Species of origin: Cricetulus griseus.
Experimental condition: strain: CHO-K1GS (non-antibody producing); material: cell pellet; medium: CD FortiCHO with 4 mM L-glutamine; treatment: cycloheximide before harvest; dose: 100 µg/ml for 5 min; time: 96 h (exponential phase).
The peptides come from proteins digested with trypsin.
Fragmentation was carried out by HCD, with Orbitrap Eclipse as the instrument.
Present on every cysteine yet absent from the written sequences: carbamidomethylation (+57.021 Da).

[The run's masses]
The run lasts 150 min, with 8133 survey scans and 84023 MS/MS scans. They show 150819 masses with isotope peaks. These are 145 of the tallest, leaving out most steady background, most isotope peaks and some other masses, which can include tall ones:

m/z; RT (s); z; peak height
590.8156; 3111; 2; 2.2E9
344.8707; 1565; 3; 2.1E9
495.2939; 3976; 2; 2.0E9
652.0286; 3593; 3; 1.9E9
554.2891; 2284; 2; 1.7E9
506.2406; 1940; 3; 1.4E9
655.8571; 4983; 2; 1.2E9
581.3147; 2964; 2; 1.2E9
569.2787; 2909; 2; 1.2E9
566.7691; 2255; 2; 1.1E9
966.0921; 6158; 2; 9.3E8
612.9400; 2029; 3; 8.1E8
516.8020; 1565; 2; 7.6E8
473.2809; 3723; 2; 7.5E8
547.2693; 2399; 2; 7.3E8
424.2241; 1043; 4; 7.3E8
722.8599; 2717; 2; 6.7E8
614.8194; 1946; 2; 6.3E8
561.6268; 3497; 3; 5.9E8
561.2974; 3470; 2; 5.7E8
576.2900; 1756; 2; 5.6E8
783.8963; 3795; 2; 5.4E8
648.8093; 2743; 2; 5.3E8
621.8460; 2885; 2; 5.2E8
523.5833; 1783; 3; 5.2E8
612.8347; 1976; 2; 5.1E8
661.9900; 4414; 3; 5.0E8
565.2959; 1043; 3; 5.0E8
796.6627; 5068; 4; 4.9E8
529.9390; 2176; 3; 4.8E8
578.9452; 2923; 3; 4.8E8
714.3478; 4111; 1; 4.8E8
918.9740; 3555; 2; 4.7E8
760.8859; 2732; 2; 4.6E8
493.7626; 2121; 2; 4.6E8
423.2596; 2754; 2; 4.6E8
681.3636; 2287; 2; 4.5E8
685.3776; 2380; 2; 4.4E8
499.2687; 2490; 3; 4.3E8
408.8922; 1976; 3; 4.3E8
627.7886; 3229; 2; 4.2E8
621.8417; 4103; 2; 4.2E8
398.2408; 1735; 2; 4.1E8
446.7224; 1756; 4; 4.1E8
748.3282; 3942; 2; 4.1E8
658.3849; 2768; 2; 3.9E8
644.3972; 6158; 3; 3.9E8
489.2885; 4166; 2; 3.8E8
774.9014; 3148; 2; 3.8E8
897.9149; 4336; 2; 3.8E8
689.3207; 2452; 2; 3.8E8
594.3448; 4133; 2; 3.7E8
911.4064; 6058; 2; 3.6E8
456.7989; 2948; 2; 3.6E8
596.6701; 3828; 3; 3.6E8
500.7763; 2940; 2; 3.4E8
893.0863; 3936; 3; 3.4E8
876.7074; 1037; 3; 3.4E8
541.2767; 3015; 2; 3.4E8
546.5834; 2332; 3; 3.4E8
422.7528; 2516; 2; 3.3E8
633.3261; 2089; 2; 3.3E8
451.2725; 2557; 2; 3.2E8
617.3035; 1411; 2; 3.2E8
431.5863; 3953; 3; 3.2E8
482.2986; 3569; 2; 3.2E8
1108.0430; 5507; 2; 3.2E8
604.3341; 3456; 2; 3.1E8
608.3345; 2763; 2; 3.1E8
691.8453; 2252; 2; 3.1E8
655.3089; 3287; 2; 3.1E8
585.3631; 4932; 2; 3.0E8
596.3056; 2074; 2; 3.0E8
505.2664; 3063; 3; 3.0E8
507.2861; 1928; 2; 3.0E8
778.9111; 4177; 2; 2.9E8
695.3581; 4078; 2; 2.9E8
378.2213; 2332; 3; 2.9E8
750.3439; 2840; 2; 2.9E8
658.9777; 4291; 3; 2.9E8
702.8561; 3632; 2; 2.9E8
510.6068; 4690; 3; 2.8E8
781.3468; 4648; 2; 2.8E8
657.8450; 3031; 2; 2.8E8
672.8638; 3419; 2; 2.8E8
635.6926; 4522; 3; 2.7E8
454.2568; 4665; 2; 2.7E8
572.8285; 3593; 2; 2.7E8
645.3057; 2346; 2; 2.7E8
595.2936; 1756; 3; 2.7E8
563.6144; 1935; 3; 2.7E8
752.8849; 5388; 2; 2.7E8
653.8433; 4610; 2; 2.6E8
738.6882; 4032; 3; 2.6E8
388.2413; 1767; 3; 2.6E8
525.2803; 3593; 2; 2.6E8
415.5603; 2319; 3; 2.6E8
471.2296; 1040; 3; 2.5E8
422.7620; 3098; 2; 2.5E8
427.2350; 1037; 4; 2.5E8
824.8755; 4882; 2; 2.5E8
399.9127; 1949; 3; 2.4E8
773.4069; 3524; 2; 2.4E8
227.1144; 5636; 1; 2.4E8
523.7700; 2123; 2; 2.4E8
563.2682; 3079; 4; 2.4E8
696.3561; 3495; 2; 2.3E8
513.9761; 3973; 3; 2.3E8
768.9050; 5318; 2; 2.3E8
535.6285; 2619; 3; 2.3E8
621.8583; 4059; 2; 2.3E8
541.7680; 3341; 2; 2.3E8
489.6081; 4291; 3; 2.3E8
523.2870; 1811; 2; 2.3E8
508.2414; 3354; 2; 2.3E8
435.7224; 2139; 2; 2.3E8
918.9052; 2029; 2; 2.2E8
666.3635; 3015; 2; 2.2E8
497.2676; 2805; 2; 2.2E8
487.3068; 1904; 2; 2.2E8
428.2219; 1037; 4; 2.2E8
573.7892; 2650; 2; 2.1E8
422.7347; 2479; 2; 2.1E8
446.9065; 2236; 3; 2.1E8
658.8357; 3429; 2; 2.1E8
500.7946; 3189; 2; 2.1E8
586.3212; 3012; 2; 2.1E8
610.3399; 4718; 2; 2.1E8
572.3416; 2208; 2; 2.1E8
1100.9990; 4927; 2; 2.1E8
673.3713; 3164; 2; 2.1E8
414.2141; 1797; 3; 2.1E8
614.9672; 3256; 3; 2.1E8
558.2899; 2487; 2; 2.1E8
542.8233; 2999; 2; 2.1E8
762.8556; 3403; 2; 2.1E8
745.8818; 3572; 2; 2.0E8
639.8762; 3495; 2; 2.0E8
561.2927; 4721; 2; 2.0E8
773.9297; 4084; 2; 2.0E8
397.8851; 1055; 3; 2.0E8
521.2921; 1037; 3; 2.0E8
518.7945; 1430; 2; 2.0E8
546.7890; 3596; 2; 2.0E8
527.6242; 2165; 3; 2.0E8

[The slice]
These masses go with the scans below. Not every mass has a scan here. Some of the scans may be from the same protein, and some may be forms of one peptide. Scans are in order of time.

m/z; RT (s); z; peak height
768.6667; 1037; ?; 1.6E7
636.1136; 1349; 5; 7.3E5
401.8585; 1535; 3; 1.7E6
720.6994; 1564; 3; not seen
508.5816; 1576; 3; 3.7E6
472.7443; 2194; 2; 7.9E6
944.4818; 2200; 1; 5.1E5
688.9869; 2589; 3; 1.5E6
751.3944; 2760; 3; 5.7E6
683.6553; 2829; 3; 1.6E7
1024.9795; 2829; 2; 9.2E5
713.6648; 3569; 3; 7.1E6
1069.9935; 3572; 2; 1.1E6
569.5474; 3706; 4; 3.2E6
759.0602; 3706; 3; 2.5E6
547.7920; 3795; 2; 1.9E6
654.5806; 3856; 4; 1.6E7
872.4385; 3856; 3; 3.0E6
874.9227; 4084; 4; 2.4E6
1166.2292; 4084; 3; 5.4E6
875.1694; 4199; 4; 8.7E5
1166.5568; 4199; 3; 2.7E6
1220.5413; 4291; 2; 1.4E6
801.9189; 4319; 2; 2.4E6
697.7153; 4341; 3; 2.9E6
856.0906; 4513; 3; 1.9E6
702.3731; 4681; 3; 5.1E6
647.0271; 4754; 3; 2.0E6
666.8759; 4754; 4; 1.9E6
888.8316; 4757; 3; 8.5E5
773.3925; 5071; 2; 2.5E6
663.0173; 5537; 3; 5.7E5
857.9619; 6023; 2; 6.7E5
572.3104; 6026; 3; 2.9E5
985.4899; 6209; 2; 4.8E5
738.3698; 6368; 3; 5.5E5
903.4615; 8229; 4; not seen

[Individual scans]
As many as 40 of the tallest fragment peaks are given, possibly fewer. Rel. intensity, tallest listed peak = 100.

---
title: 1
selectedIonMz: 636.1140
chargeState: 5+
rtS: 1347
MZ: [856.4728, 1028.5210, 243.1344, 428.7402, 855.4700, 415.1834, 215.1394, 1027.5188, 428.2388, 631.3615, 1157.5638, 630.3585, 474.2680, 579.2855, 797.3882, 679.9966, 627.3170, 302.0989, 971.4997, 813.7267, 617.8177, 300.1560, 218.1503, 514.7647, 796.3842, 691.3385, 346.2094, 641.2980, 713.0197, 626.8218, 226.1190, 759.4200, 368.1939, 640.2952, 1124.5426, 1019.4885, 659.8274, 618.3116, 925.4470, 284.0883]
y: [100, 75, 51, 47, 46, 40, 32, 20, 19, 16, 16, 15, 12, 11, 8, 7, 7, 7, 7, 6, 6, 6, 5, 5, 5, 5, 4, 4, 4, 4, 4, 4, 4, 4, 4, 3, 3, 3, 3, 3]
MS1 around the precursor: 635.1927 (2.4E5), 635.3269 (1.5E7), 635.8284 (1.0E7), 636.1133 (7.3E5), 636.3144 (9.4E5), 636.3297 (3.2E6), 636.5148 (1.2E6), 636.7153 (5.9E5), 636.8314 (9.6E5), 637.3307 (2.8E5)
Top candidate: SSPAAQPVSSQVDTASQGHGVTHQKPASSSSR (0.60) / another sequence or form (0.40)
What each peak is:
ion	m/z
y20+++	679.9966
y24+++	813.7267
y7	691.3385
y21+++	713.0197
y22-NH3++	1124.5426
y20++	1019.4885

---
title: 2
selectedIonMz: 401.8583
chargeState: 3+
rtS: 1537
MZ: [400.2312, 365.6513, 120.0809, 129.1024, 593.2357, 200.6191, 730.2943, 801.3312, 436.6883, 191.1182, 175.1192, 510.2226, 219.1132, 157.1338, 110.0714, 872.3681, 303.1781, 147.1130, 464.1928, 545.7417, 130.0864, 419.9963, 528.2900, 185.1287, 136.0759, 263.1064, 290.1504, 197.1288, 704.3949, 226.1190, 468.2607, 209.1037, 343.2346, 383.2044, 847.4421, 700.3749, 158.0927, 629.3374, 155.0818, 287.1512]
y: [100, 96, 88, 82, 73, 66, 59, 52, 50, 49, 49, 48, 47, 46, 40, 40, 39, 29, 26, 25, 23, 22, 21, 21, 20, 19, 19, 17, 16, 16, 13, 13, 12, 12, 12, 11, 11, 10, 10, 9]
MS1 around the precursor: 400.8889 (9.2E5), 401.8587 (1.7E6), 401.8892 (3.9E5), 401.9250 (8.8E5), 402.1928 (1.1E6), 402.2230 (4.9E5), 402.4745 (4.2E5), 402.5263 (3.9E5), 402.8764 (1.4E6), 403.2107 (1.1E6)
Top candidate: LAFAAHECER (0.99)
What each peak is:
ion	m/z
y5++	365.6513
F immonium	120.0809
y4	593.2357
y5	730.2943
y6	801.3312
y7++	436.6883
int. AF-CO	191.1182
y1	175.1192
y8++	510.2226
int. AF	219.1132
a2	157.1338
H immonium	110.0714
y7	872.3681
y3	464.1928
y9++	545.7417
b2	185.1287
int. AFA	290.1504
int. AH	209.1037
y1-NH3	158.0927
Probable second peptide in the scan: IDKFATGAPGAR, charge 3, m/z 401.89; its peaks: y3 303.1781, y4 400.2312, y6 528.2900, y7 629.3374, y8 700.3749, y9 847.4421

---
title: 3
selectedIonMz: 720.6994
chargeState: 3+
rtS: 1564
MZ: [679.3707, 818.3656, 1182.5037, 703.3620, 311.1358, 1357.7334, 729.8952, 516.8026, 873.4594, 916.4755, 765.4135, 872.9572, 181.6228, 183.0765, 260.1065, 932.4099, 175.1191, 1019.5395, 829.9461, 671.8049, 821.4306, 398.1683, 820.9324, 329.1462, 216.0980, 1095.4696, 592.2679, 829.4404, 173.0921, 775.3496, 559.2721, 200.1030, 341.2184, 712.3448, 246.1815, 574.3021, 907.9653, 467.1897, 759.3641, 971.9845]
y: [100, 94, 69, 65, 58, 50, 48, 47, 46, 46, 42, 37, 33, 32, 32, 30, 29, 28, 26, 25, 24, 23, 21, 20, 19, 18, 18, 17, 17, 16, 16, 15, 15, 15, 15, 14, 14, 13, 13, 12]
Top candidate: EAQSSQATPLQTSKPGSSEVK (0.99)
What each peak is:
ion	m/z
y13++	679.3707
y7	703.3620
b3-H2O	311.1358
y13	1357.7334
y14++	729.8952
y17++ isotope	873.4594
y18++	916.4755
y15++	765.4135
y17++	872.9572
b2-H2O	183.0765
y10	1019.5395
y16++ isotope	829.9461
y16-NH3++ isotope	821.4306
b4-H2O	398.1683
y16-NH3++	820.9324
b3	329.1462
int. QS	216.0980
y16++	829.4404
a2	173.0921
int. AQ	200.1030
y2	246.1815
y11++	574.3021
y18-NH3++	907.9653
y19-NH3++	971.9845

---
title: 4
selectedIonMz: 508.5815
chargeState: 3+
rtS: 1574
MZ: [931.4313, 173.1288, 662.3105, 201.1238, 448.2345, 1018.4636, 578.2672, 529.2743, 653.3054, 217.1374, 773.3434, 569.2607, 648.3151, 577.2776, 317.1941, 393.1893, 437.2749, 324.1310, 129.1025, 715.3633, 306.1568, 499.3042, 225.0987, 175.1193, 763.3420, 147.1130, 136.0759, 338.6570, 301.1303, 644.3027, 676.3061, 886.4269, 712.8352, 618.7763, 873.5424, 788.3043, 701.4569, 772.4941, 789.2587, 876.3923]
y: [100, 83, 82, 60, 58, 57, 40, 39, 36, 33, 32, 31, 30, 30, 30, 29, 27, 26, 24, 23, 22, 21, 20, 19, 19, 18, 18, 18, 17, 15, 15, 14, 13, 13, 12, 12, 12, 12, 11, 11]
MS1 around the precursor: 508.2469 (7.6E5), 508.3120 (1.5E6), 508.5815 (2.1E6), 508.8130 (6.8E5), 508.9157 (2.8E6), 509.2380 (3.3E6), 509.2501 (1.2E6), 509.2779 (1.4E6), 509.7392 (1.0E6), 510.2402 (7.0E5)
Top candidate: VTPAHSPADAEMAAR (0.99)
What each peak is:
ion	m/z
y9	931.4313
a2	173.1288
y13++	662.3105
b2	201.1238
y4	448.2345
y10	1018.4636
y11++	578.2672
y13-H2O++	653.3054
y11-H2O++	569.2607
y6	648.3151
y5	577.2776
y3	317.1941
int. PAHS	393.1893
int. PAH	306.1568
int. HS	225.0987
y1	175.1193
y7	763.3420
y14++	712.8352
Probable second peptide in the scan: MLEDPQER, charge 2, m/z 509.24; its peaks: y4 529.2743, y5 644.3027, y6 773.3434, y7 886.4269

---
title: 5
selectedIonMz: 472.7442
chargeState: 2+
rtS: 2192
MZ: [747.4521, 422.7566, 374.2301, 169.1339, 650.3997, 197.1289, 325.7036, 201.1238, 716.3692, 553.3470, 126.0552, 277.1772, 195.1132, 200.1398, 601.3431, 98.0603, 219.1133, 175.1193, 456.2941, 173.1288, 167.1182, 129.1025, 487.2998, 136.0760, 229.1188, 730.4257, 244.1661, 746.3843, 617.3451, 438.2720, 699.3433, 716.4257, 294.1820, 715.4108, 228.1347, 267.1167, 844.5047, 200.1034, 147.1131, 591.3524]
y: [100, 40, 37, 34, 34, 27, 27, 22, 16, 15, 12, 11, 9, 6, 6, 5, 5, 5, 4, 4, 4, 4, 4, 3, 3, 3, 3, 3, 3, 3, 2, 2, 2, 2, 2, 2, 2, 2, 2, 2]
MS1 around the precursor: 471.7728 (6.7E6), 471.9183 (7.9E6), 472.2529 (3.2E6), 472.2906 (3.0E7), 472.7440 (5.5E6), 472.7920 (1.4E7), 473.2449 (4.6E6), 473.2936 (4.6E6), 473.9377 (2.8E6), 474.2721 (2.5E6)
Top candidate: DIDNLAQR (0.90)
What each peak is:
ion	m/z
a2	201.1238
y6	716.3692
y5	601.3431
y1	175.1193
y4	487.2998
b2	229.1188
y6-NH3	699.3433

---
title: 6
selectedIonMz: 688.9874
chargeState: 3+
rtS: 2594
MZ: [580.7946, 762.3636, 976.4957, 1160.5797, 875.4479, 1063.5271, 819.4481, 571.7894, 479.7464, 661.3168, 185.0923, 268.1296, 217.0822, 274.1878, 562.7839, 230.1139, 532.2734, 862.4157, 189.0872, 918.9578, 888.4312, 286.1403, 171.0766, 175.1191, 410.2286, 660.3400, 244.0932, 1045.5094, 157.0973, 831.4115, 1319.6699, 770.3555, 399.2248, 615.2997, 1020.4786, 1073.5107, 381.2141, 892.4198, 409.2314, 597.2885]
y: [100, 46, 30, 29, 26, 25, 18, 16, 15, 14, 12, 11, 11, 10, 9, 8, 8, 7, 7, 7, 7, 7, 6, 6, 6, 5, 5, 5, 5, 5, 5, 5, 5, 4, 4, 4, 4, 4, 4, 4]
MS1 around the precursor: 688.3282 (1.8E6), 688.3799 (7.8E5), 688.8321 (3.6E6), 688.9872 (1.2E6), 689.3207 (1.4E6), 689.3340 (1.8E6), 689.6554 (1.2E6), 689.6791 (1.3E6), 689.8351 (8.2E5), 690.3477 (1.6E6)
Top candidate: DGMGGDAAAP[Oxidation]GAASTPAELPHR (0.40) / another sequence or form (0.60)
What each peak is:
ion	m/z
y7	819.4481
y1	175.1191
y7++	410.2286
y13++	660.3400
y13	1319.6699
y3	409.2314

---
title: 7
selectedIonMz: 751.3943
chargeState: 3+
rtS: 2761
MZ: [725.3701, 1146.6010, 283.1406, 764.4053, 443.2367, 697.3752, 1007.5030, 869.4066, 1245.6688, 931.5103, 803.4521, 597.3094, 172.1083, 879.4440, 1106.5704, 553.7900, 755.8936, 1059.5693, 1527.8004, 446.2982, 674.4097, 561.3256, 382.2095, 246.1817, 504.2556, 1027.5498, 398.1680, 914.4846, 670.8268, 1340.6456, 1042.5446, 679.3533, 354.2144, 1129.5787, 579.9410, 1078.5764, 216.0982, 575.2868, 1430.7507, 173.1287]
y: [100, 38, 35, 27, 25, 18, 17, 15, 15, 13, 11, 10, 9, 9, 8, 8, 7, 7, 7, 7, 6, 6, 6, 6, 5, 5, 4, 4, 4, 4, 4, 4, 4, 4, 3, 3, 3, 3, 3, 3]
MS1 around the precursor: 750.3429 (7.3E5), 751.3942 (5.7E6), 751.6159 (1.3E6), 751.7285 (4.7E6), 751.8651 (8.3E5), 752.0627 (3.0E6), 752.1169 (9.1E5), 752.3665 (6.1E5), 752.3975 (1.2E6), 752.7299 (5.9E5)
Top candidate: RGAGTPGQPGQVSQQELDTVVK (0.99)
What each peak is:
ion	m/z
b8	725.3701
y10	1146.6010
int. PGQ	283.1406
y14++	764.4053
b5	443.2367
a8	697.3752
b11	1007.5030
y11	1245.6688
y8	931.5103
y7	803.4521
b7	597.3094
b10	879.4440
b12	1106.5704
b12++	553.7900
y14-NH3++	755.8936
y9	1059.5693
y14	1527.8004
y4	446.2982
y6	674.4097
y5	561.3256
int. PGQV	382.2095
y2	246.1817
b11++	504.2556
y8-NH3	914.4846
y9-NH3	1042.5446
y10-NH3	1129.5787
a12	1078.5764
int. SQ	216.0982
y13	1430.7507
y3++	173.1287

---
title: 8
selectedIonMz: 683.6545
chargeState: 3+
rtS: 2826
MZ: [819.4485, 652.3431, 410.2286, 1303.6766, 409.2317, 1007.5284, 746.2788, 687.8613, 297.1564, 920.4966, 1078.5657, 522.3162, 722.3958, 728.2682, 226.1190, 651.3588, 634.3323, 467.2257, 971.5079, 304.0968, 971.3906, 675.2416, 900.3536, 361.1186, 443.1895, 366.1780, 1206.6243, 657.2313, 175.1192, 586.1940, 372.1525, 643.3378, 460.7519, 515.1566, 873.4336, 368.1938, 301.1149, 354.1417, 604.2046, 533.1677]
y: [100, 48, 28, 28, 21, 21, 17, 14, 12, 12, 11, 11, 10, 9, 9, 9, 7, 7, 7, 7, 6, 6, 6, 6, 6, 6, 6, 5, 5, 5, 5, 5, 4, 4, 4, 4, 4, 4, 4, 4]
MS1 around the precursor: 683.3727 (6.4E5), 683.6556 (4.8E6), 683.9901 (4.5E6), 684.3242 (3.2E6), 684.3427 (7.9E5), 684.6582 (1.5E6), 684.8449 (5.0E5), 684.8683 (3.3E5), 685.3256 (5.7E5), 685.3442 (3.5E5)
Top candidate: DGMGGDAAAPGAASTPAELPHR (0.99)
What each peak is:
ion	m/z
y7	819.4485
y13++	652.3431
y7++	410.2286
y13	1303.6766
y3	409.2317
y9	1007.5284
b9	746.2788
y14++	687.8613
int. AAPG	297.1564
y8	920.4966
y10	1078.5657
y4	522.3162
y6	722.3958
b9-H2O	728.2682
int. APG	226.1190
y5	651.3588
y5-NH3	634.3323
b3	304.0968
b12	971.3906
b8	675.2416
b11	900.3536
b4	361.1186
y12	1206.6243
b8-H2O	657.2313
y1	175.1192
b7-H2O	586.1940
y13-H2O++	643.3378
y8++	460.7519
b6-H2O	515.1566
y19++	873.4336
int. GGDA	301.1149
b7	604.2046
b6	533.1677

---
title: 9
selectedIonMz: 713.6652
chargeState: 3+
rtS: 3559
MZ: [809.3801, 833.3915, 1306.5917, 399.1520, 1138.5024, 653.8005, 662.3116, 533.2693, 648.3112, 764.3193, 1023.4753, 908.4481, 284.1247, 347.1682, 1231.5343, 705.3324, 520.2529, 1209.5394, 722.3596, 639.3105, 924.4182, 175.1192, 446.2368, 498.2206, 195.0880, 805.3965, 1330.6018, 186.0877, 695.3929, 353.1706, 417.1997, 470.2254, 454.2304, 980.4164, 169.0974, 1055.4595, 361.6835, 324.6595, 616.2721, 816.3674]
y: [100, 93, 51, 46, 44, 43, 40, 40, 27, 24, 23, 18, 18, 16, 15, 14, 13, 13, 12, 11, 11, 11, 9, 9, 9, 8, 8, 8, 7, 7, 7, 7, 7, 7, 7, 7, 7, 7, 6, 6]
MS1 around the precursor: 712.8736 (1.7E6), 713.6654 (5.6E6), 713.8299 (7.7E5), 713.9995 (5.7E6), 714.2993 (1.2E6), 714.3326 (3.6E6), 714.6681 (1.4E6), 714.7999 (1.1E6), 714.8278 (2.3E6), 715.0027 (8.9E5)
Top candidate: GHPDLQGQPADDVFESVGDR (0.99)
What each peak is:
ion	m/z
y7	809.3801
b8	833.3915
y12	1306.5917
int. PADD	399.1520
y10	1138.5024
y12++	653.8005
y6	662.3116
y5	533.2693
b6	648.3112
y9	1023.4753
y8	908.4481
int. PAD	284.1247
y3	347.1682
b12	1231.5343
b7	705.3324
b5	520.2529
y11	1209.5394
int. PDLQGQ	639.3105
y17++	924.4182
y1	175.1192
y4	446.2368
int. PADDV	498.2206
b2	195.0880
a8	805.3965
b13	1330.6018
int. QG	186.0877
b7++	353.1706
b8++	417.1997
int. PDLQ	454.2304
int. PA	169.0974
b6++	324.6595
b12++	616.2721
b8-NH3	816.3674

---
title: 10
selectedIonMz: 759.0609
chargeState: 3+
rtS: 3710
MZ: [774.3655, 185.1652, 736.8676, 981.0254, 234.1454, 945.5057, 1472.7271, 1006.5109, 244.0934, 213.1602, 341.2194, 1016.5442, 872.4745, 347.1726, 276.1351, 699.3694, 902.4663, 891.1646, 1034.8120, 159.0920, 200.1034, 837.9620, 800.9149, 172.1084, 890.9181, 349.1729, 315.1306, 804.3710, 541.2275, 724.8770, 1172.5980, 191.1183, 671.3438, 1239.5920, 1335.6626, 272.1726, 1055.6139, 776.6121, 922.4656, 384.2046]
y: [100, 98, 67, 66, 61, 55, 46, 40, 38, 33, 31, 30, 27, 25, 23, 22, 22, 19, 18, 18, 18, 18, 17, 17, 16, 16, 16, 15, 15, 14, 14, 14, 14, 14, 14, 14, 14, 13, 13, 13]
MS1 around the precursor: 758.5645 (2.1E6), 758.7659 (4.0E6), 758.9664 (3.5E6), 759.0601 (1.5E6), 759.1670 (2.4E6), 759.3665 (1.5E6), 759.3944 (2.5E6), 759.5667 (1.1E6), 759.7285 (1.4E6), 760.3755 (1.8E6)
Top candidate: GDAAASQLILYHYPELKEEK (0.90)
What each peak is:
ion	m/z
y16++	981.0254
y15++	945.5057
b3	244.0934
y17++	1016.5442
y7	872.4745
y13++	837.9620
b4	315.1306
y11++	724.8770
y9	1172.5980
y10	1335.6626

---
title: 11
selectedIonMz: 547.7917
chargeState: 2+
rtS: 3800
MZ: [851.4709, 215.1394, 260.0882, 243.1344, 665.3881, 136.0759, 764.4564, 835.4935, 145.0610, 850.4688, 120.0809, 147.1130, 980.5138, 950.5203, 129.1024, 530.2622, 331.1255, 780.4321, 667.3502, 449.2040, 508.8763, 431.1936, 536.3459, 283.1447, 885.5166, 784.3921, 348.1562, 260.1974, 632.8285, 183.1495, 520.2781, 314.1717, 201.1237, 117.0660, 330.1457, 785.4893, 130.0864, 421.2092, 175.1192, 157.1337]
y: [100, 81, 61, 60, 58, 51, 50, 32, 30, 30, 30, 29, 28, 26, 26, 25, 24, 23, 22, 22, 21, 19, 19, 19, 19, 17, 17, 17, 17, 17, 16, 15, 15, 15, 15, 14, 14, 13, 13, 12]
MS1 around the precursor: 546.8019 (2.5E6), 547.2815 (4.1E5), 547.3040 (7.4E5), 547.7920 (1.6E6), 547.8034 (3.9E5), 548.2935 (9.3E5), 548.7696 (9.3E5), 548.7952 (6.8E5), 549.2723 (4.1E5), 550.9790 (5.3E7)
Top candidate: SGDAVEYLLK (0.99)
What each peak is:
ion	m/z
b3	260.0882
y5	665.3881
Y immonium	136.0759
y6	764.4564
y7	835.4935
b2	145.0610
y1	147.1130
y8	950.5203
y1-H2O	129.1024
b4	331.1255
y4	536.3459
y2	260.1974
a2	117.0660
y1-NH3	130.0864

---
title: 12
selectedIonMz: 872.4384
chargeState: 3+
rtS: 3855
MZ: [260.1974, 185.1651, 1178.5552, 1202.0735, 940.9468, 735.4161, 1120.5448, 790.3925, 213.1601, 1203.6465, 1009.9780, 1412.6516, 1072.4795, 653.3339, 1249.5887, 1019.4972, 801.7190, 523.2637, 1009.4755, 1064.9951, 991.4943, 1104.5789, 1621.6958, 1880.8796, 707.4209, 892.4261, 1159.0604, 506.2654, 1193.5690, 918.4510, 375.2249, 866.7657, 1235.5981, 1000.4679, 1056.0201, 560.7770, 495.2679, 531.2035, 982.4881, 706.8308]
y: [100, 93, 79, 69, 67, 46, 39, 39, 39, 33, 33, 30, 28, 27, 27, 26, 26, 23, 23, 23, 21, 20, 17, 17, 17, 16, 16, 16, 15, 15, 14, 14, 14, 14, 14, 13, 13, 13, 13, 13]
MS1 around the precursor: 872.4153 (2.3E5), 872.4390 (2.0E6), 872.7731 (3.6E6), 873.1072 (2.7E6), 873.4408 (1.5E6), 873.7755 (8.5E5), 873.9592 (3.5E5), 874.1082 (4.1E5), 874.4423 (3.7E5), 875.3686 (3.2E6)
Top candidate: LVSGIQHPGSAGVYETTQHFMDIK (0.99)
What each peak is:
ion	m/z
y2	260.1974
a2	185.1651
b22++	1178.5552
y22++	1202.0735
y17++	940.9468
b7	735.4161
y9	1120.5448
y6	790.3925
b2	213.1601
b13	1203.6465
y18++ isotope	1009.9780
y11	1412.6516
y5	653.3339
y10	1249.5887
y8	1019.4972
y22+++	801.7190
y18++	1009.4755
y19-NH3++	1064.9951
b12	1104.5789
y17	1880.8796
a7	707.4209
y16++	892.4261
y4	506.2654
y22-NH3++	1193.5690
y7	918.4510
y3	375.2249
p-NH3+++	866.7657
y18-H2O++	1000.4679
y9++	560.7770
int. HFMD	531.2035
y11++	706.8308

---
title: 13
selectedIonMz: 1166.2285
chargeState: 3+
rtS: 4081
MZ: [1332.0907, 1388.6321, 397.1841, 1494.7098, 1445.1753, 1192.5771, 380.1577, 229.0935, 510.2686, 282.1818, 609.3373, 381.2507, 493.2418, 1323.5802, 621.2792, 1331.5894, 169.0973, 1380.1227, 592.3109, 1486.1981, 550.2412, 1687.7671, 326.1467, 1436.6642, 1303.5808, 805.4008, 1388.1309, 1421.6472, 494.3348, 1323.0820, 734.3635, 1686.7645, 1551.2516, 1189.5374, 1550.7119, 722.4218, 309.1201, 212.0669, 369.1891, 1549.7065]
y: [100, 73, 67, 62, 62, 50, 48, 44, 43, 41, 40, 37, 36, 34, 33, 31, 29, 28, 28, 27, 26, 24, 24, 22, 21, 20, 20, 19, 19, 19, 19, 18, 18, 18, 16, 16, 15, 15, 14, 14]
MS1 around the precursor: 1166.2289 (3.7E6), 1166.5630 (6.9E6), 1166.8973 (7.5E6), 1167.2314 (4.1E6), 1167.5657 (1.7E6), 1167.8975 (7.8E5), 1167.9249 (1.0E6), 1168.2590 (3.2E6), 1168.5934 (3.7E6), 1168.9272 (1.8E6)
Top candidate: NNPAIVIIGNNGQINYDHQNDGTTQALASCQR (0.90)
What each peak is:
ion	m/z
b4	397.1841
y11	1192.5771
b4-NH3	380.1577
b2	229.0935
b5	510.2686
int. PAI	282.1818
b6	609.3373
int. PAIV	381.2507
b5-NH3	493.2418
y24-NH3++ isotope	1323.5802
y5	621.2792
y24++	1331.5894
int. PA	169.0973
b6-NH3	592.3109
y4	550.2412
y15 isotope	1687.7671
b3	326.1467
y7	805.4008
y25++	1388.1309
y13	1421.6472
int. PAIVI	494.3348
y24-NH3++	1323.0820
y6	734.3635
y15	1686.7645
y14 isotope	1550.7119
b7	722.4218
b3-NH3	309.1201
b2-NH3	212.0669
a4	369.1891
y14	1549.7065

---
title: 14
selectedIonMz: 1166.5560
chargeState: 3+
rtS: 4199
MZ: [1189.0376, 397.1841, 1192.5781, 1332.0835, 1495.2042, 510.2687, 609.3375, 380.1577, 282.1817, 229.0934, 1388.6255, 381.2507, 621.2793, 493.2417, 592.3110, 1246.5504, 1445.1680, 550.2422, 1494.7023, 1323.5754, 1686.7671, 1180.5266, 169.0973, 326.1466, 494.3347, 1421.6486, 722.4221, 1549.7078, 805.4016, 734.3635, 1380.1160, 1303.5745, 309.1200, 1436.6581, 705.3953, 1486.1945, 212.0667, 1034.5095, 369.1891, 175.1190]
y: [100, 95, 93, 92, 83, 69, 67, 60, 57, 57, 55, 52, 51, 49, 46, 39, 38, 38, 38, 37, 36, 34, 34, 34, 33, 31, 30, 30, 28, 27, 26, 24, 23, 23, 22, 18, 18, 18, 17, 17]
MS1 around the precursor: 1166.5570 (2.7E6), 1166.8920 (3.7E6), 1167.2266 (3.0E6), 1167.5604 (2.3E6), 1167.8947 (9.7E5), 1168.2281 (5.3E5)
Against scan 13, the neutral mass is about 0.98 Da heavier. The peaks in common include scan 13's y4, y5, y6, y7, y11, y13, y14 and y15. Shifted by that mass, divided by the ion's charge: that scan's y24++ to 1332.0835, y25++ to 1388.6255.
Top candidate: NNPAIVIIGNN[Deamidated]GQINYDHQNDGTTQALASCQR (0.95)
What each peak is:
ion	m/z
y21++	1189.0376
b4	397.1841
y11	1192.5781
y24++	1332.0835
y27++ isotope	1495.2042
b5	510.2687
b6	609.3375
b4-NH3	380.1577
int. PAI	282.1817
b2	229.0934
y25++	1388.6255
int. PAIV	381.2507
y5	621.2793
b5-NH3	493.2417
b6-NH3	592.3110
y22++	1246.5504
y26++	1445.1680
y4	550.2422
y27++	1494.7023
y24-NH3++	1323.5754
y15	1686.7671
y21-NH3++	1180.5266
int. PA	169.0973
b3	326.1466
int. PAIVI	494.3347
y13	1421.6486
b7	722.4221
y14	1549.7078
y7	805.4016
y6	734.3635
y25-NH3++	1380.1160
y23++	1303.5745
b3-NH3	309.1200
y26-NH3++	1436.6581
b7-NH3	705.3953
y27-NH3++	1486.1945
b2-NH3	212.0667
y9	1034.5095
a4	369.1891
y1	175.1190

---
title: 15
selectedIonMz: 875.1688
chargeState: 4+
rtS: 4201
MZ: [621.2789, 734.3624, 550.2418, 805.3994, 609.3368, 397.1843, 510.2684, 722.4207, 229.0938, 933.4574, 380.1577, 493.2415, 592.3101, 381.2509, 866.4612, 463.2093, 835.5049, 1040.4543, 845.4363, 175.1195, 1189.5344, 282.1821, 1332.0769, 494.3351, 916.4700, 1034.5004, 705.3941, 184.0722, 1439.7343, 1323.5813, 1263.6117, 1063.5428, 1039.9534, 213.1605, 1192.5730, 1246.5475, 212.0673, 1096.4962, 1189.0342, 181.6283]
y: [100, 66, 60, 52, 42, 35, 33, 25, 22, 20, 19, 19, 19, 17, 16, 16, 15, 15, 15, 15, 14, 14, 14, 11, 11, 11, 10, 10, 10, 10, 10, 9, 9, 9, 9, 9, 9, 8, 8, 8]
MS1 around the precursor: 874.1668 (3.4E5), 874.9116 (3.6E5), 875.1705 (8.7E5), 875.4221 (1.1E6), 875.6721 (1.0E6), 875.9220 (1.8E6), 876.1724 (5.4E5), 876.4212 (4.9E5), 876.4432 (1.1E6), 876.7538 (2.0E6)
The same neutral mass as scan 14, in a different charge state and at about the same time. Recurring here: that scan's y5, y6, y7, y9, y11, y21++, y22++ and y24++.
Top candidate: NNPAIVIIGNN[Deamidated]GQINYDHQNDGTTQALASCQR (0.95)
What each peak is:
ion	m/z
y5	621.2789
y6	734.3624
y4	550.2418
y7	805.3994
b6	609.3368
b4	397.1843
b5	510.2684
b7	722.4207
b2	229.0938
y8	933.4574
b4-NH3	380.1577
b5-NH3	493.2415
b6-NH3	592.3101
int. PAIV	381.2509
y3	463.2093
b8	835.5049
y18++ isotope	1040.4543
y1	175.1195
y21++ isotope	1189.5344
int. PAI	282.1821
y24++	1332.0769
int. PAIVI	494.3351
y9	1034.5004
b7-NH3	705.3941
y18++	1039.9534
int. IV	213.1605
y11	1192.5730
y22++	1246.5475
b2-NH3	212.0673
y19++	1096.4962
y21++	1189.0342

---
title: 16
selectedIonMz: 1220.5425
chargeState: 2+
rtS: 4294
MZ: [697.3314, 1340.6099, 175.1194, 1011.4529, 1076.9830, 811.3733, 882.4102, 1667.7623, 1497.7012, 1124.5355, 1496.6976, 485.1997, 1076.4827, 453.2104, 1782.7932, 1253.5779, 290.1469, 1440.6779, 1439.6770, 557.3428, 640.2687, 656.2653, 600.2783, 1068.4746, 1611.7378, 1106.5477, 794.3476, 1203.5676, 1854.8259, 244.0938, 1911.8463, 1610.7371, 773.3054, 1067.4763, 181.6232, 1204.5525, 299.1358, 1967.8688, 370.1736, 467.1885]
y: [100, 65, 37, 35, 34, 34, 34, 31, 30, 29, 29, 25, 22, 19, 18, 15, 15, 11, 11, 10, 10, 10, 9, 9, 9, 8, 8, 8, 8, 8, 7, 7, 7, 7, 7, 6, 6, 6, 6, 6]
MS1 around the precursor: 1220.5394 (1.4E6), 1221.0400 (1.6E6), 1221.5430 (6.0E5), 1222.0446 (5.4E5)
Top candidate: GSGSPSGGADGNGVSELEANPFYDR (0.99)
What each peak is:
ion	m/z
y5	697.3314
y11	1340.6099
y1	175.1194
y8	1011.4529
y21++ isotope	1076.9830
y6	811.3733
y7	882.4102
y15	1667.7623
y13 isotope	1497.7012
y9	1124.5355
y13	1496.6976
int. PSGGAD	485.1997
y21++	1076.4827
y3	453.2104
y16	1782.7932
y10	1253.5779
y2	290.1469
y12 isotope	1440.6779
y12	1439.6770
b9-H2O	640.2687
y4	600.2783
y14 isotope	1611.7378
y6-NH3	794.3476
int. GAD	244.0938
y14	1610.7371
b10	773.3054
y21-H2O++	1067.4763
int. PSGG	299.1358
y19	1967.8688
int. PSGGA	370.1736

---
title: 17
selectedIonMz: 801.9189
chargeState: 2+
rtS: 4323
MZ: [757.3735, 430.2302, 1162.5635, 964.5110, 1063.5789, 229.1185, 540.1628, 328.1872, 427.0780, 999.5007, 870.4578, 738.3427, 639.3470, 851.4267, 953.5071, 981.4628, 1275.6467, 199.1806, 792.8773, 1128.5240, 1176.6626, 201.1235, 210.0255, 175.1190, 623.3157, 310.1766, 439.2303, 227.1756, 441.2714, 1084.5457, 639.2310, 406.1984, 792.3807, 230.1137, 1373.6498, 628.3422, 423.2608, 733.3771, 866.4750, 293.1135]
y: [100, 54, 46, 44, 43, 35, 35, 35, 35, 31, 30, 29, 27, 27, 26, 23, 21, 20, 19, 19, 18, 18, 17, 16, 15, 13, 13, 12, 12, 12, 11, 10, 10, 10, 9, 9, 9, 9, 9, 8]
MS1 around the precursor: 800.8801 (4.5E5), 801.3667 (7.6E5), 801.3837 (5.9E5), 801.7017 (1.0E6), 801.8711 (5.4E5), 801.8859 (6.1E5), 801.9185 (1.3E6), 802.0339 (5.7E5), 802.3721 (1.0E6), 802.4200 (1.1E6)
Top candidate: EVVLYEIPTEPGEK (0.99)
What each peak is:
ion	m/z
y7	757.3735
y4	430.2302
y10	1162.5635
b2	229.1185
b3	328.1872
y9	999.5007
y8	870.4578
y11	1275.6467
a2	201.1235
b3-H2O	310.1766
b4	441.2714
int. LYE	406.1984
b4-H2O	423.2608
b6	733.3771
int. YE	293.1135

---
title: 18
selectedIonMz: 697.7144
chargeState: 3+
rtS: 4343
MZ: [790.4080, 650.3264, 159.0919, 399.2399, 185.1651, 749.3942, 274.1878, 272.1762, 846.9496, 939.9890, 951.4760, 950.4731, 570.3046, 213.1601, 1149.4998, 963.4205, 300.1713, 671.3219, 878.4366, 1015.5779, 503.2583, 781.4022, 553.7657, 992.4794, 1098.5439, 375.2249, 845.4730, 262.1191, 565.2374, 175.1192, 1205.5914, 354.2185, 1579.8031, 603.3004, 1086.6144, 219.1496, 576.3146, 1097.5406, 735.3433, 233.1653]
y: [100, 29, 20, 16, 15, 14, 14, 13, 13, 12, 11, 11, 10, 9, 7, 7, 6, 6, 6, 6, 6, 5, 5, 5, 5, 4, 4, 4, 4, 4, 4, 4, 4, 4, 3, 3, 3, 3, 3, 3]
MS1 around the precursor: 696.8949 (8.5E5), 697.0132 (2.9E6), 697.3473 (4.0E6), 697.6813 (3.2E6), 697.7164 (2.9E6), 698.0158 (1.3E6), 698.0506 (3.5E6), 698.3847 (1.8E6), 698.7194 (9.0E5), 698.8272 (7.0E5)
Top candidate: VLWIPGSDHAGIATQAVVEK (0.90)
What each peak is:
ion	m/z
y16++	790.4080
W immonium	159.0919
b3	399.2399
a2	185.1651
int. LW-CO	272.1762
y17++	846.9496
y18++	939.9890
b2	213.1601
int. LW	300.1713
y10	1015.5779
b9++	503.2583
y16-H2O++	781.4022
y3	375.2249
y8	845.4730
int. PGSDHA	565.2374
y16	1579.8031
y11	1086.6144

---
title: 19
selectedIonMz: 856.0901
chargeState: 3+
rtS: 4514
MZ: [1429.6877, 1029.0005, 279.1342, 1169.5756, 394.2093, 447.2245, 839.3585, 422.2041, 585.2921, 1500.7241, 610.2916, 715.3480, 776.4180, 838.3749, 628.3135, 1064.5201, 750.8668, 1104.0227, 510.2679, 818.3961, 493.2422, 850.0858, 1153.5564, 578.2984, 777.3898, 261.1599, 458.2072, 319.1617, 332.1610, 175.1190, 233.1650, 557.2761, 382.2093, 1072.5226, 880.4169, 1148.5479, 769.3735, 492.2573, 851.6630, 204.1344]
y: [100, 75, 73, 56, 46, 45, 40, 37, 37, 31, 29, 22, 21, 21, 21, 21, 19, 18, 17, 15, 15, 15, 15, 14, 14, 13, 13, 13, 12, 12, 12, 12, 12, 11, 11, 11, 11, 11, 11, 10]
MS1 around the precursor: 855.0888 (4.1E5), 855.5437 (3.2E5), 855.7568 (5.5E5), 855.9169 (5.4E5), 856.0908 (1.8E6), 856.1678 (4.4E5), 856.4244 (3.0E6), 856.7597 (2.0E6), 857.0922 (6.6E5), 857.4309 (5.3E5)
Top candidate: QGGPVAPSICVAPYPSAHSLESWR (0.90)
What each peak is:
ion	m/z
y12	1429.6877
y18++	1029.0005
y10	1169.5756
b5-NH3	422.2041
y10++	585.2921
y13	1500.7241
y12++	715.3480
int. PSICVA	628.3135
y19++	1064.5201
y13++	750.8668
b6	510.2679
y8++	493.2422
p-H2O+++	850.0858
y6	777.3898
int. PSIC	458.2072
int. APY	332.1610
y1	175.1190
int. PSICV	557.2761
y9	1072.5226
y15++	880.4169
b6-H2O	492.2573

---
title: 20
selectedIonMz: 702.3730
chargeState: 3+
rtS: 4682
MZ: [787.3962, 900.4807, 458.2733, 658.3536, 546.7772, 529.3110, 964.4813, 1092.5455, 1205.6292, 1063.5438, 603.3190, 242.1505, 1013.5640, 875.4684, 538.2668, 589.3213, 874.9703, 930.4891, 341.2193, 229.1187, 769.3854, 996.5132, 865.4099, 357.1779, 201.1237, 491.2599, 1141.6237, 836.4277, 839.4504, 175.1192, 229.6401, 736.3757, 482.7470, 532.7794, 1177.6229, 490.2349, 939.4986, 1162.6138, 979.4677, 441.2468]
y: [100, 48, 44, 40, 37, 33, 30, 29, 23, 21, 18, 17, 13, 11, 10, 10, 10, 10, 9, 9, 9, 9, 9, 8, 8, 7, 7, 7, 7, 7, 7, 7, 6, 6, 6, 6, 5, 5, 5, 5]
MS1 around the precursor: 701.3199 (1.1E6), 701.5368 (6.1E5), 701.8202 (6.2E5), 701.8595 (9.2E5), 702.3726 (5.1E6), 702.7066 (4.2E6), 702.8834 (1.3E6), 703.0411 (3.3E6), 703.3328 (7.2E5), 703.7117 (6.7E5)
Top candidate: LDQAASHLQQLIEEAPSVR (0.99)
What each peak is:
ion	m/z
y7	787.3962
y8	900.4807
y4	458.2733
y6	658.3536
b10++	546.7772
y5	529.3110
b9	964.4813
b10	1092.5455
b11	1205.6292
b11++	603.3190
y9	1013.5640
y16++ isotope	875.4684
b10-NH3++	538.2668
y16++	874.9703
y17-NH3++	930.4891
b2	229.1187
y7-H2O	769.3854
y18++	996.5132
b3	357.1779
a2	201.1237
y10	1141.6237
b8	836.4277
y15++	839.4504
y1	175.1192
y4++	229.6401
b9++	482.7470
y4-NH3	441.2468
Probable second peptide in the scan: GALVVVNDLGGDFK, charge 2, m/z 702.38; its peaks: b3 242.1505, b4 341.2193, y8 865.4099, y10 1063.5438, y11 1162.6138

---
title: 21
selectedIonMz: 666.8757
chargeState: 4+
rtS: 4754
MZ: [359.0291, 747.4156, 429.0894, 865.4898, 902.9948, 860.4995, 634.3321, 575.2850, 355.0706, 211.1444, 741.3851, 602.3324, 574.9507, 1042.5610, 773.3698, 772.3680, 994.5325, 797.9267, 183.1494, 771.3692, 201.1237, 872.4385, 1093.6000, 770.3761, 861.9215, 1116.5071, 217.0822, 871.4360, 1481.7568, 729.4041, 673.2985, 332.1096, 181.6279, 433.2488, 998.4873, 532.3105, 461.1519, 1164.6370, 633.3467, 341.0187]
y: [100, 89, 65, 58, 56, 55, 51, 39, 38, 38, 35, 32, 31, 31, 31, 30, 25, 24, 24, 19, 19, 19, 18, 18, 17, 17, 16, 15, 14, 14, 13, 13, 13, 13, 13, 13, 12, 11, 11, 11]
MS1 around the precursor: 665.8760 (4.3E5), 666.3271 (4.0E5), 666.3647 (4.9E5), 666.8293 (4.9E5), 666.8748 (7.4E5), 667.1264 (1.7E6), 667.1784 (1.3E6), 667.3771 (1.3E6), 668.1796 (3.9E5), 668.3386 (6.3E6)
Top candidate: HPLTGQLLPLITDTAVEPHVGTGAVK (0.90)
What each peak is:
ion	m/z
b7	747.4156
y9	865.4898
y18++	902.9948
b8	860.4995
b6	634.3321
int. PL	211.1444
y15++	741.3851
y18+++	602.3324
y10	994.5325
y16++	797.9267
int. PL-CO	183.1494
y11	1093.6000
int. TD	217.0822
y15	1481.7568
b7-H2O	729.4041
y9++	433.2488
y6	532.3105
y12	1164.6370
y13++	633.3467

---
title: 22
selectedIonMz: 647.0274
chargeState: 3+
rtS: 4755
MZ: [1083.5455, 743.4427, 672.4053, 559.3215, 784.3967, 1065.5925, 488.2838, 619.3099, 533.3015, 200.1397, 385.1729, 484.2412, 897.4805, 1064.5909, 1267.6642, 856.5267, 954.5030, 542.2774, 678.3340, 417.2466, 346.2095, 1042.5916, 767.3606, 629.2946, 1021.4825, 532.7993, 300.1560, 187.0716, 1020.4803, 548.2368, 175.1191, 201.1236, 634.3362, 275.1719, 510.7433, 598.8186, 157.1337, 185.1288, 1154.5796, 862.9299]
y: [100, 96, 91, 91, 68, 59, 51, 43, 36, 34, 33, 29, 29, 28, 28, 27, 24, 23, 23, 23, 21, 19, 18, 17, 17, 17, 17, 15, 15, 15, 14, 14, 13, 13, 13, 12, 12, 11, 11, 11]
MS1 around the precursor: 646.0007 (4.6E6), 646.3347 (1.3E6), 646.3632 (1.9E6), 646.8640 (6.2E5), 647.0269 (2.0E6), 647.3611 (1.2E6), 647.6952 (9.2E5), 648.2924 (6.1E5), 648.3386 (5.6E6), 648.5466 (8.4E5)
Top candidate: LRDGNLDLGELAIAAAAQK (0.99)
What each peak is:
ion	m/z
b10	1083.5455
y8	743.4427
y7	672.4053
y6	559.3215
b7	784.3967
y5	488.2838
b8	897.4805
b12	1267.6642
y9	856.5267
b9	954.5030
b10++	542.2774
y4	417.2466
y3	346.2095
y11	1042.5916
int. LGE	300.1560
int. GE	187.0716
b12++	634.3362
y2	275.1719
b11++	598.8186
int. LA-CO	157.1337
int. LA	185.1288

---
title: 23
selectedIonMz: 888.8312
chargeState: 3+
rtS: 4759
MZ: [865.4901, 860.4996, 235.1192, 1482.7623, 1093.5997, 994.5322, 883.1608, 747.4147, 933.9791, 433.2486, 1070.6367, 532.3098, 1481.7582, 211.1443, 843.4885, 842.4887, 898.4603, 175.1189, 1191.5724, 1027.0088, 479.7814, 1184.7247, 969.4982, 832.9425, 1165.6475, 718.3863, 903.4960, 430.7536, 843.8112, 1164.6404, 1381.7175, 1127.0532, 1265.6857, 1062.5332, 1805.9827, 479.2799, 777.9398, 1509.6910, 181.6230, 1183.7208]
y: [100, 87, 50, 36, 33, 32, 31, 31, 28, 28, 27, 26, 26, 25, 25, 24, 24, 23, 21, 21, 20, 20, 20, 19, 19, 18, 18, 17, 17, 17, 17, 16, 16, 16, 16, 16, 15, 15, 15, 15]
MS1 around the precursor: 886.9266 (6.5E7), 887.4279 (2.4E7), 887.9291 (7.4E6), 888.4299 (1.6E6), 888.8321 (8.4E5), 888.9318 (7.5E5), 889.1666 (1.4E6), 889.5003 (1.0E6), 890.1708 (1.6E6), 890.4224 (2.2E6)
The same neutral mass as scan 21, at another charge and at about the same time. Recurring here: scan 21's b8, y6, y9, y9++, y10, y11, y12 and y15.
Top candidate: HPLTGQLLPLITDTAVEPHVGTGAVK (0.90)
What each peak is:
ion	m/z
y9	865.4901
b8	860.4996
b2	235.1192
y15 isotope	1482.7623
y11	1093.5997
y10	994.5322
p-NH3+++	883.1608
b7	747.4147
y9++	433.2486
b10	1070.6367
y6	532.3098
y15	1481.7582
int. PL	211.1443
b8-H2O isotope	843.4885
b8-H2O	842.4887
b11 isotope	1184.7247
y12 isotope	1165.6475
b8++	430.7536
y12	1164.6404
y13	1265.6857
b9++	479.2799
b11	1183.7208

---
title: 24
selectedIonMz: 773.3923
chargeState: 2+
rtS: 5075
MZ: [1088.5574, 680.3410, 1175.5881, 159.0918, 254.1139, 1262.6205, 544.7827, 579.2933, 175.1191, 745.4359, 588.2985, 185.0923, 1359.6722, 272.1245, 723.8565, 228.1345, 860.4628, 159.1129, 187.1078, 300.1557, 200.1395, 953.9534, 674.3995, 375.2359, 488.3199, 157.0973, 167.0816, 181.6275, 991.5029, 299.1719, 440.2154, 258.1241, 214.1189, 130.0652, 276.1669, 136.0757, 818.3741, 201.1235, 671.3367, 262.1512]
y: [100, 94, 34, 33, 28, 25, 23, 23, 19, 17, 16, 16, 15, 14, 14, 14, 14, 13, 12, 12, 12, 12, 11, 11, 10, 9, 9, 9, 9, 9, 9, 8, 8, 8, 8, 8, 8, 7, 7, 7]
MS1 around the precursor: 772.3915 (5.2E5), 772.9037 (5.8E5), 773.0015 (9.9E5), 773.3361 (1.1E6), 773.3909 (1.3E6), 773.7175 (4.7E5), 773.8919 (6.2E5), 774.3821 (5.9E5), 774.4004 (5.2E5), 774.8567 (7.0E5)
Top candidate: VSPSSPMDAWILSR (0.99)
What each peak is:
ion	m/z
y9	1088.5574
y12++	680.3410
y10	1175.5881
W immonium	159.0918
int. SPS-H2O	254.1139
y11	1262.6205
y9++	544.7827
y10-H2O++	579.2933
y1	175.1191
y6	745.4359
y10++	588.2985
int. SP	185.0923
y12	1359.6722
int. SPS	272.1245
y13++	723.8565
y7	860.4628
a2	159.1129
b2	187.1078
y5	674.3995
y3	375.2359
y4	488.3199
int. SP-CO	157.0973
int. SP-H2O	167.0816
y8	991.5029
b5-H2O	440.2154
int. AW	258.1241
int. LS	201.1235
y12-H2O++	671.3367
y2	262.1512

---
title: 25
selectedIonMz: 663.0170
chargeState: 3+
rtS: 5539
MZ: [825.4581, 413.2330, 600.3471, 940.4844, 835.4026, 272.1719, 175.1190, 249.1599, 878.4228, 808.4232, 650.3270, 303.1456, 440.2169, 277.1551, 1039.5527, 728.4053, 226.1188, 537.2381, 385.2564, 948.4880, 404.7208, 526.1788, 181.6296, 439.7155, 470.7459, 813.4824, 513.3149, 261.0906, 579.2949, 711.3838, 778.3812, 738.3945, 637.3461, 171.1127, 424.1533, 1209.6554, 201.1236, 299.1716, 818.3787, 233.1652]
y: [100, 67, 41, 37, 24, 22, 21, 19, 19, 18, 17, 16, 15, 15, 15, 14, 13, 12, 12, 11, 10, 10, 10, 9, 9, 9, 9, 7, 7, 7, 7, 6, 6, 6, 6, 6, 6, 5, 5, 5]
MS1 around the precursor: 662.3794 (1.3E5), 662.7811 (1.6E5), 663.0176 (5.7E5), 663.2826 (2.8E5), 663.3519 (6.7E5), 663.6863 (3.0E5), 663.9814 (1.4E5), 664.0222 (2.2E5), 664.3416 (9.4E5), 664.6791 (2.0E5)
Top candidate: IYMELQGLVDPQSQLPR (0.99)
What each peak is:
ion	m/z
y7	825.4581
y7++	413.2330
y5	600.3471
y8	940.4844
b7	835.4026
y2	272.1719
y1	175.1190
a2	249.1599
b5	650.3270
int. VDPQ	440.2169
b2	277.1551
y9	1039.5527
y6	728.4053
int. PQ	226.1188
b4	537.2381
y3	385.2564
b8	948.4880
y7-NH3++	404.7208
y8++	470.7459
y4	513.3149
int. ME	261.0906
y6-NH3	711.3838
b6	778.3812
int. GL	171.1127
int. YME	424.1533
y11	1209.6554
int. LQG	299.1716
b7-NH3	818.3787

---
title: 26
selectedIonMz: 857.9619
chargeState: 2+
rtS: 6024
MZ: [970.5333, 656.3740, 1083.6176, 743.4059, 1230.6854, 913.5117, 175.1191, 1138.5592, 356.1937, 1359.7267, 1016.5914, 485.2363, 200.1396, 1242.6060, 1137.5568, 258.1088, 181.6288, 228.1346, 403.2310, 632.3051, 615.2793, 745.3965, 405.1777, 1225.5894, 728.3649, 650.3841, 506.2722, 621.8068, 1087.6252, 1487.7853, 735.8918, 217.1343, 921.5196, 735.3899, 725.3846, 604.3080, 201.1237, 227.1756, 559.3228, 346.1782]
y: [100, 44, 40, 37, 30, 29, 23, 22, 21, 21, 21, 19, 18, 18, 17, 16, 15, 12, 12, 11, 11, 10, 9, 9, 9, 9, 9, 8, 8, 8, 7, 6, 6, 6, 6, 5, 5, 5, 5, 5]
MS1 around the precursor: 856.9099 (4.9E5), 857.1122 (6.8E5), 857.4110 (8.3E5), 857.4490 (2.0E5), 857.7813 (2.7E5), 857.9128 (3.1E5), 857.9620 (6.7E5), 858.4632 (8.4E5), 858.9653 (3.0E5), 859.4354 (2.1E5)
Top candidate: NLQEFLGGLSPGVLDR (0.99)
What each peak is:
ion	m/z
y10	970.5333
y6	656.3740
y11	1083.6176
y7	743.4059
y12	1230.6854
y9	913.5117
y1	175.1191
b3	356.1937
y13	1359.7267
b4	485.2363
a2	200.1396
int. QE	258.1088
b2	228.1346
y3	403.2310
b5	632.3051
b5-NH3	615.2793
b6	745.3965
int. QEF	405.1777
b6-NH3	728.3649
y14	1487.7853
y14-H2O++ isotope	735.8918
y14-H2O++	735.3899
a5	604.3080
int. LS	201.1237
y5	559.3228

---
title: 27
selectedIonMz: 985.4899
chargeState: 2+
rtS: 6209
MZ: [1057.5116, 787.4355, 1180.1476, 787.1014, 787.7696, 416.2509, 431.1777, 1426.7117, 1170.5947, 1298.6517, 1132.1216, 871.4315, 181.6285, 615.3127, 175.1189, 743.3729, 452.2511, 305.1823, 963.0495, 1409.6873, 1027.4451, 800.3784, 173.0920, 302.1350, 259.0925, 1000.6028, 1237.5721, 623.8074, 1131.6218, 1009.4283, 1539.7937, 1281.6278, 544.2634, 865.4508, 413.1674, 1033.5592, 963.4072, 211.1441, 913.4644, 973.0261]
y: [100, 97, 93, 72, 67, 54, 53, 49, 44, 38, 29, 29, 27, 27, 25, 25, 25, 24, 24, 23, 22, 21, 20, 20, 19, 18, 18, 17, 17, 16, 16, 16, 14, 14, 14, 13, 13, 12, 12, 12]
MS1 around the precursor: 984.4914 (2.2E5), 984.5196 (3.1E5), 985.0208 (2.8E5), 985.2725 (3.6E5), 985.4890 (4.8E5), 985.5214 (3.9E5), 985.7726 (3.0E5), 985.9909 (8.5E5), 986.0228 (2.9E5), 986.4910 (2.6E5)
Top candidate: TAEEIQQIWQQYFSAK (0.99)
What each peak is:
ion	m/z
y8	1057.5116
b4	431.1777
y11	1426.7117
y9	1170.5947
y10	1298.6517
y7	871.4315
y5	615.3127
y6	743.3729
y4	452.2511
y3	305.1823
y11-NH3	1409.6873
b7	800.3784
b2	173.0920
b3	302.1350
int. EE	259.0925
y12	1539.7937
y10-NH3	1281.6278
b5	544.2634
b4-H2O	413.1674
b8	913.4644

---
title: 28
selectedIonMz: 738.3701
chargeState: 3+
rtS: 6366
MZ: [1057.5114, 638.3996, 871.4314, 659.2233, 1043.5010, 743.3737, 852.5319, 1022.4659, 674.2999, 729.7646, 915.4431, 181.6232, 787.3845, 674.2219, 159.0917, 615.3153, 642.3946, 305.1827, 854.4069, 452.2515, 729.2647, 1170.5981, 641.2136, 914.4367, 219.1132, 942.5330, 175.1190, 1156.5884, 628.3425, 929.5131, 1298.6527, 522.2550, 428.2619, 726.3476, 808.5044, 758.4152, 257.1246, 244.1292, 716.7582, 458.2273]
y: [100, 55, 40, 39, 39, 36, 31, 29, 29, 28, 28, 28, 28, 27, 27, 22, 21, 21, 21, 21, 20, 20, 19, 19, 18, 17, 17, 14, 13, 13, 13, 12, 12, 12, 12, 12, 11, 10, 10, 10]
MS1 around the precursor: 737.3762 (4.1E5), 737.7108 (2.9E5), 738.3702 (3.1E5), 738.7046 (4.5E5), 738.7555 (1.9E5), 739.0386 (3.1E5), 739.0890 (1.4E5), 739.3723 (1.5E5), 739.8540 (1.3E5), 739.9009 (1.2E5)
Compared with scan 27, this peptide measures about 243.12 Da heavier. The peaks in common include scan 27's y3, y4, y5, y6, y7, y8, y9 and y10. Moved by the same mass: that scan's b4 to 674.2999 (b6 here), b5 to 787.3845 (b7 here), b7 to 1043.5010 (b9 here), b8 to 1156.5884 (b10 here).
Top candidate: DKTAEEIQQIWQQYFSAK (0.99)
What each peak is:
ion	m/z
y8	1057.5114
y7	871.4314
b9	1043.5010
y6	743.3737
b6	674.2999
b8	915.4431
b7	787.3845
W immonium	159.0917
y5	615.3153
y3	305.1827
y7-NH3	854.4069
y4	452.2515
y9	1170.5981
b10	1156.5884
y10	1298.6527
b9++	522.2550
y6-NH3	726.3476
int. QQ	257.1246
b2	244.1292
b8++	458.2273

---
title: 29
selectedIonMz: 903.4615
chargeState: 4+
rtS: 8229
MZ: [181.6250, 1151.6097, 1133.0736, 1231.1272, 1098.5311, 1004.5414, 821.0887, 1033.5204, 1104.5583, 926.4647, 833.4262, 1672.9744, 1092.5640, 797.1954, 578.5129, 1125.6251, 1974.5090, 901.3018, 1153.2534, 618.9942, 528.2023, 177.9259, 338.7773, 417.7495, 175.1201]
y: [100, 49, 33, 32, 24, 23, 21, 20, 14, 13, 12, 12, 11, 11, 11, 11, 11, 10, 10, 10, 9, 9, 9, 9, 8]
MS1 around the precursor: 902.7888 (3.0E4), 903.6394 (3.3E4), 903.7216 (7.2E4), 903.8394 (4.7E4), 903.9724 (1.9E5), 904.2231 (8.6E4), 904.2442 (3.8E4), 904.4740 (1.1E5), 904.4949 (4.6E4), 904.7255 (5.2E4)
Top candidate: no peptide assigned

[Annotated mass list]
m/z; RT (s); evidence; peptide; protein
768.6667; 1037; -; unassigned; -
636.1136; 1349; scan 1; SSPAAQPVSSQVDTASQGHGVTHQKPASSSSR (uncertain); Xrn1, if the peptide is right
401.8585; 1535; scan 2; LAFAAHECER; General transcription factor IIH subunit 4 (A0A061IKW4)
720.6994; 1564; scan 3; EAQSSQATPLQTSKPGSSEVK; Xrn1
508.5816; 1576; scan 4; VTPAHSPADAEMAAR; General transcription factor IIH subunit 4 (A0A061IKW4)
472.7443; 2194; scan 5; DIDNLAQR; Lman1
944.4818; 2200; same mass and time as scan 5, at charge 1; DIDNLAQR; Lman1
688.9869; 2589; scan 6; DGMGGDAAAP[Oxidation]GAASTPAELPHR (only a guess); Lman1, if the peptide is right
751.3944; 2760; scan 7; RGAGTPGQPGQVSQQELDTVVK; Lman1
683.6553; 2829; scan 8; DGMGGDAAAPGAASTPAELPHR; Lman1
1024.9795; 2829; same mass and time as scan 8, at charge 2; DGMGGDAAAPGAASTPAELPHR; Lman1
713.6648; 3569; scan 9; GHPDLQGQPADDVFESVGDR; Lman1
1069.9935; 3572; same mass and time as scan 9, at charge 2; GHPDLQGQPADDVFESVGDR; Lman1
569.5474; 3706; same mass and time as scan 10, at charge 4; GDAAASQLILYHYPELKEEK; Atpaf1
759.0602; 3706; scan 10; GDAAASQLILYHYPELKEEK; Atpaf1
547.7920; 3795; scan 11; SGDAVEYLLK; General transcription factor IIH subunit 4 (A0A061IKW4)
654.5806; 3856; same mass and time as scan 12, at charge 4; LVSGIQHPGSAGVYETTQHFMDIK; Lman1
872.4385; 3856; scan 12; LVSGIQHPGSAGVYETTQHFMDIK; Lman1
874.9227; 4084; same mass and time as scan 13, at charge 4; NNPAIVIIGNNGQINYDHQNDGTTQALASCQR; Lman1
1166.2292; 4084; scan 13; NNPAIVIIGNNGQINYDHQNDGTTQALASCQR; Lman1
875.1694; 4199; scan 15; NNPAIVIIGNN[Deamidated]GQINYDHQNDGTTQALASCQR; Lman1
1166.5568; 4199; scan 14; NNPAIVIIGNN[Deamidated]GQINYDHQNDGTTQALASCQR; Lman1
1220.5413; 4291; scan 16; GSGSPSGGADGNGVSELEANPFYDR; Atpaf1
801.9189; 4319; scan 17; EVVLYEIPTEPGEK; General transcription factor IIH subunit 4 (A0A061IKW4)
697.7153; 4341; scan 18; VLWIPGSDHAGIATQAVVEK; General transcription factor IIH subunit 4 (A0A061IKW4)
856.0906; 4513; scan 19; QGGPVAPSICVAPYPSAHSLESWR; General transcription factor IIH subunit 4 (A0A061IKW4)
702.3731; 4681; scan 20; LDQAASHLQQLIEEAPSVR; General transcription factor IIH subunit 4 (A0A061IKW4)
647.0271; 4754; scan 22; LRDGNLDLGELAIAAAAQK; General transcription factor IIH subunit 4 (A0A061IKW4)
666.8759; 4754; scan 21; HPLTGQLLPLITDTAVEPHVGTGAVK; General transcription factor IIH subunit 4 (A0A061IKW4)
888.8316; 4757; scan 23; HPLTGQLLPLITDTAVEPHVGTGAVK; General transcription factor IIH subunit 4 (A0A061IKW4)
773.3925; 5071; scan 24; VSPSSPMDAWILSR; General transcription factor IIH subunit 4 (A0A061IKW4)
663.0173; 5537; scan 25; IYMELQGLVDPQSQLPR; General transcription factor IIH subunit 4 (A0A061IKW4)
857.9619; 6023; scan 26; NLQEFLGGLSPGVLDR; General transcription factor IIH subunit 4 (A0A061IKW4)
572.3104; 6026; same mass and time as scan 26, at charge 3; NLQEFLGGLSPGVLDR; General transcription factor IIH subunit 4 (A0A061IKW4)
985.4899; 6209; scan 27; TAEEIQQIWQQYFSAK; Atpaf1
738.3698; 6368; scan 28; DKTAEEIQQIWQQYFSAK; Atpaf1
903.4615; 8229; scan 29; unassigned; -

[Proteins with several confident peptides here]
- Scans 2, 4, 11, 17, 18, 19, 20, 21, 22, 23, 24, 25 and 26: 12 peptides of General transcription factor IIH subunit 4 (H671_1g3175, A0A061IKW4). These scans cover residues 36-51, 481-494, 578-597, 768-808, 869-878, 1087-1105, 1174-1197, 1274-1297, 1384-1400 and 1441-1459 of its 1461 residues.
- Scans 5, 7, 8, 9, 12, 13, 14 and 15: 6 peptides of Lectin, mannose-binding, 1 (Lman1, A0A8C2LZ98). These scans cover residues 31-52, 169-200, 318-337, 381-402, 424-447 and 456-463 of its 517 residues. Scan 6 may belong here too.
- Scans 10, 16, 27 and 28: 4 peptides of ATP synthase mitochondrial F1 complex assembly factor 1 (Atpaf1, G3GYU5). These scans cover residues 75-99, 175-192 and 251-270 of its 348 residues.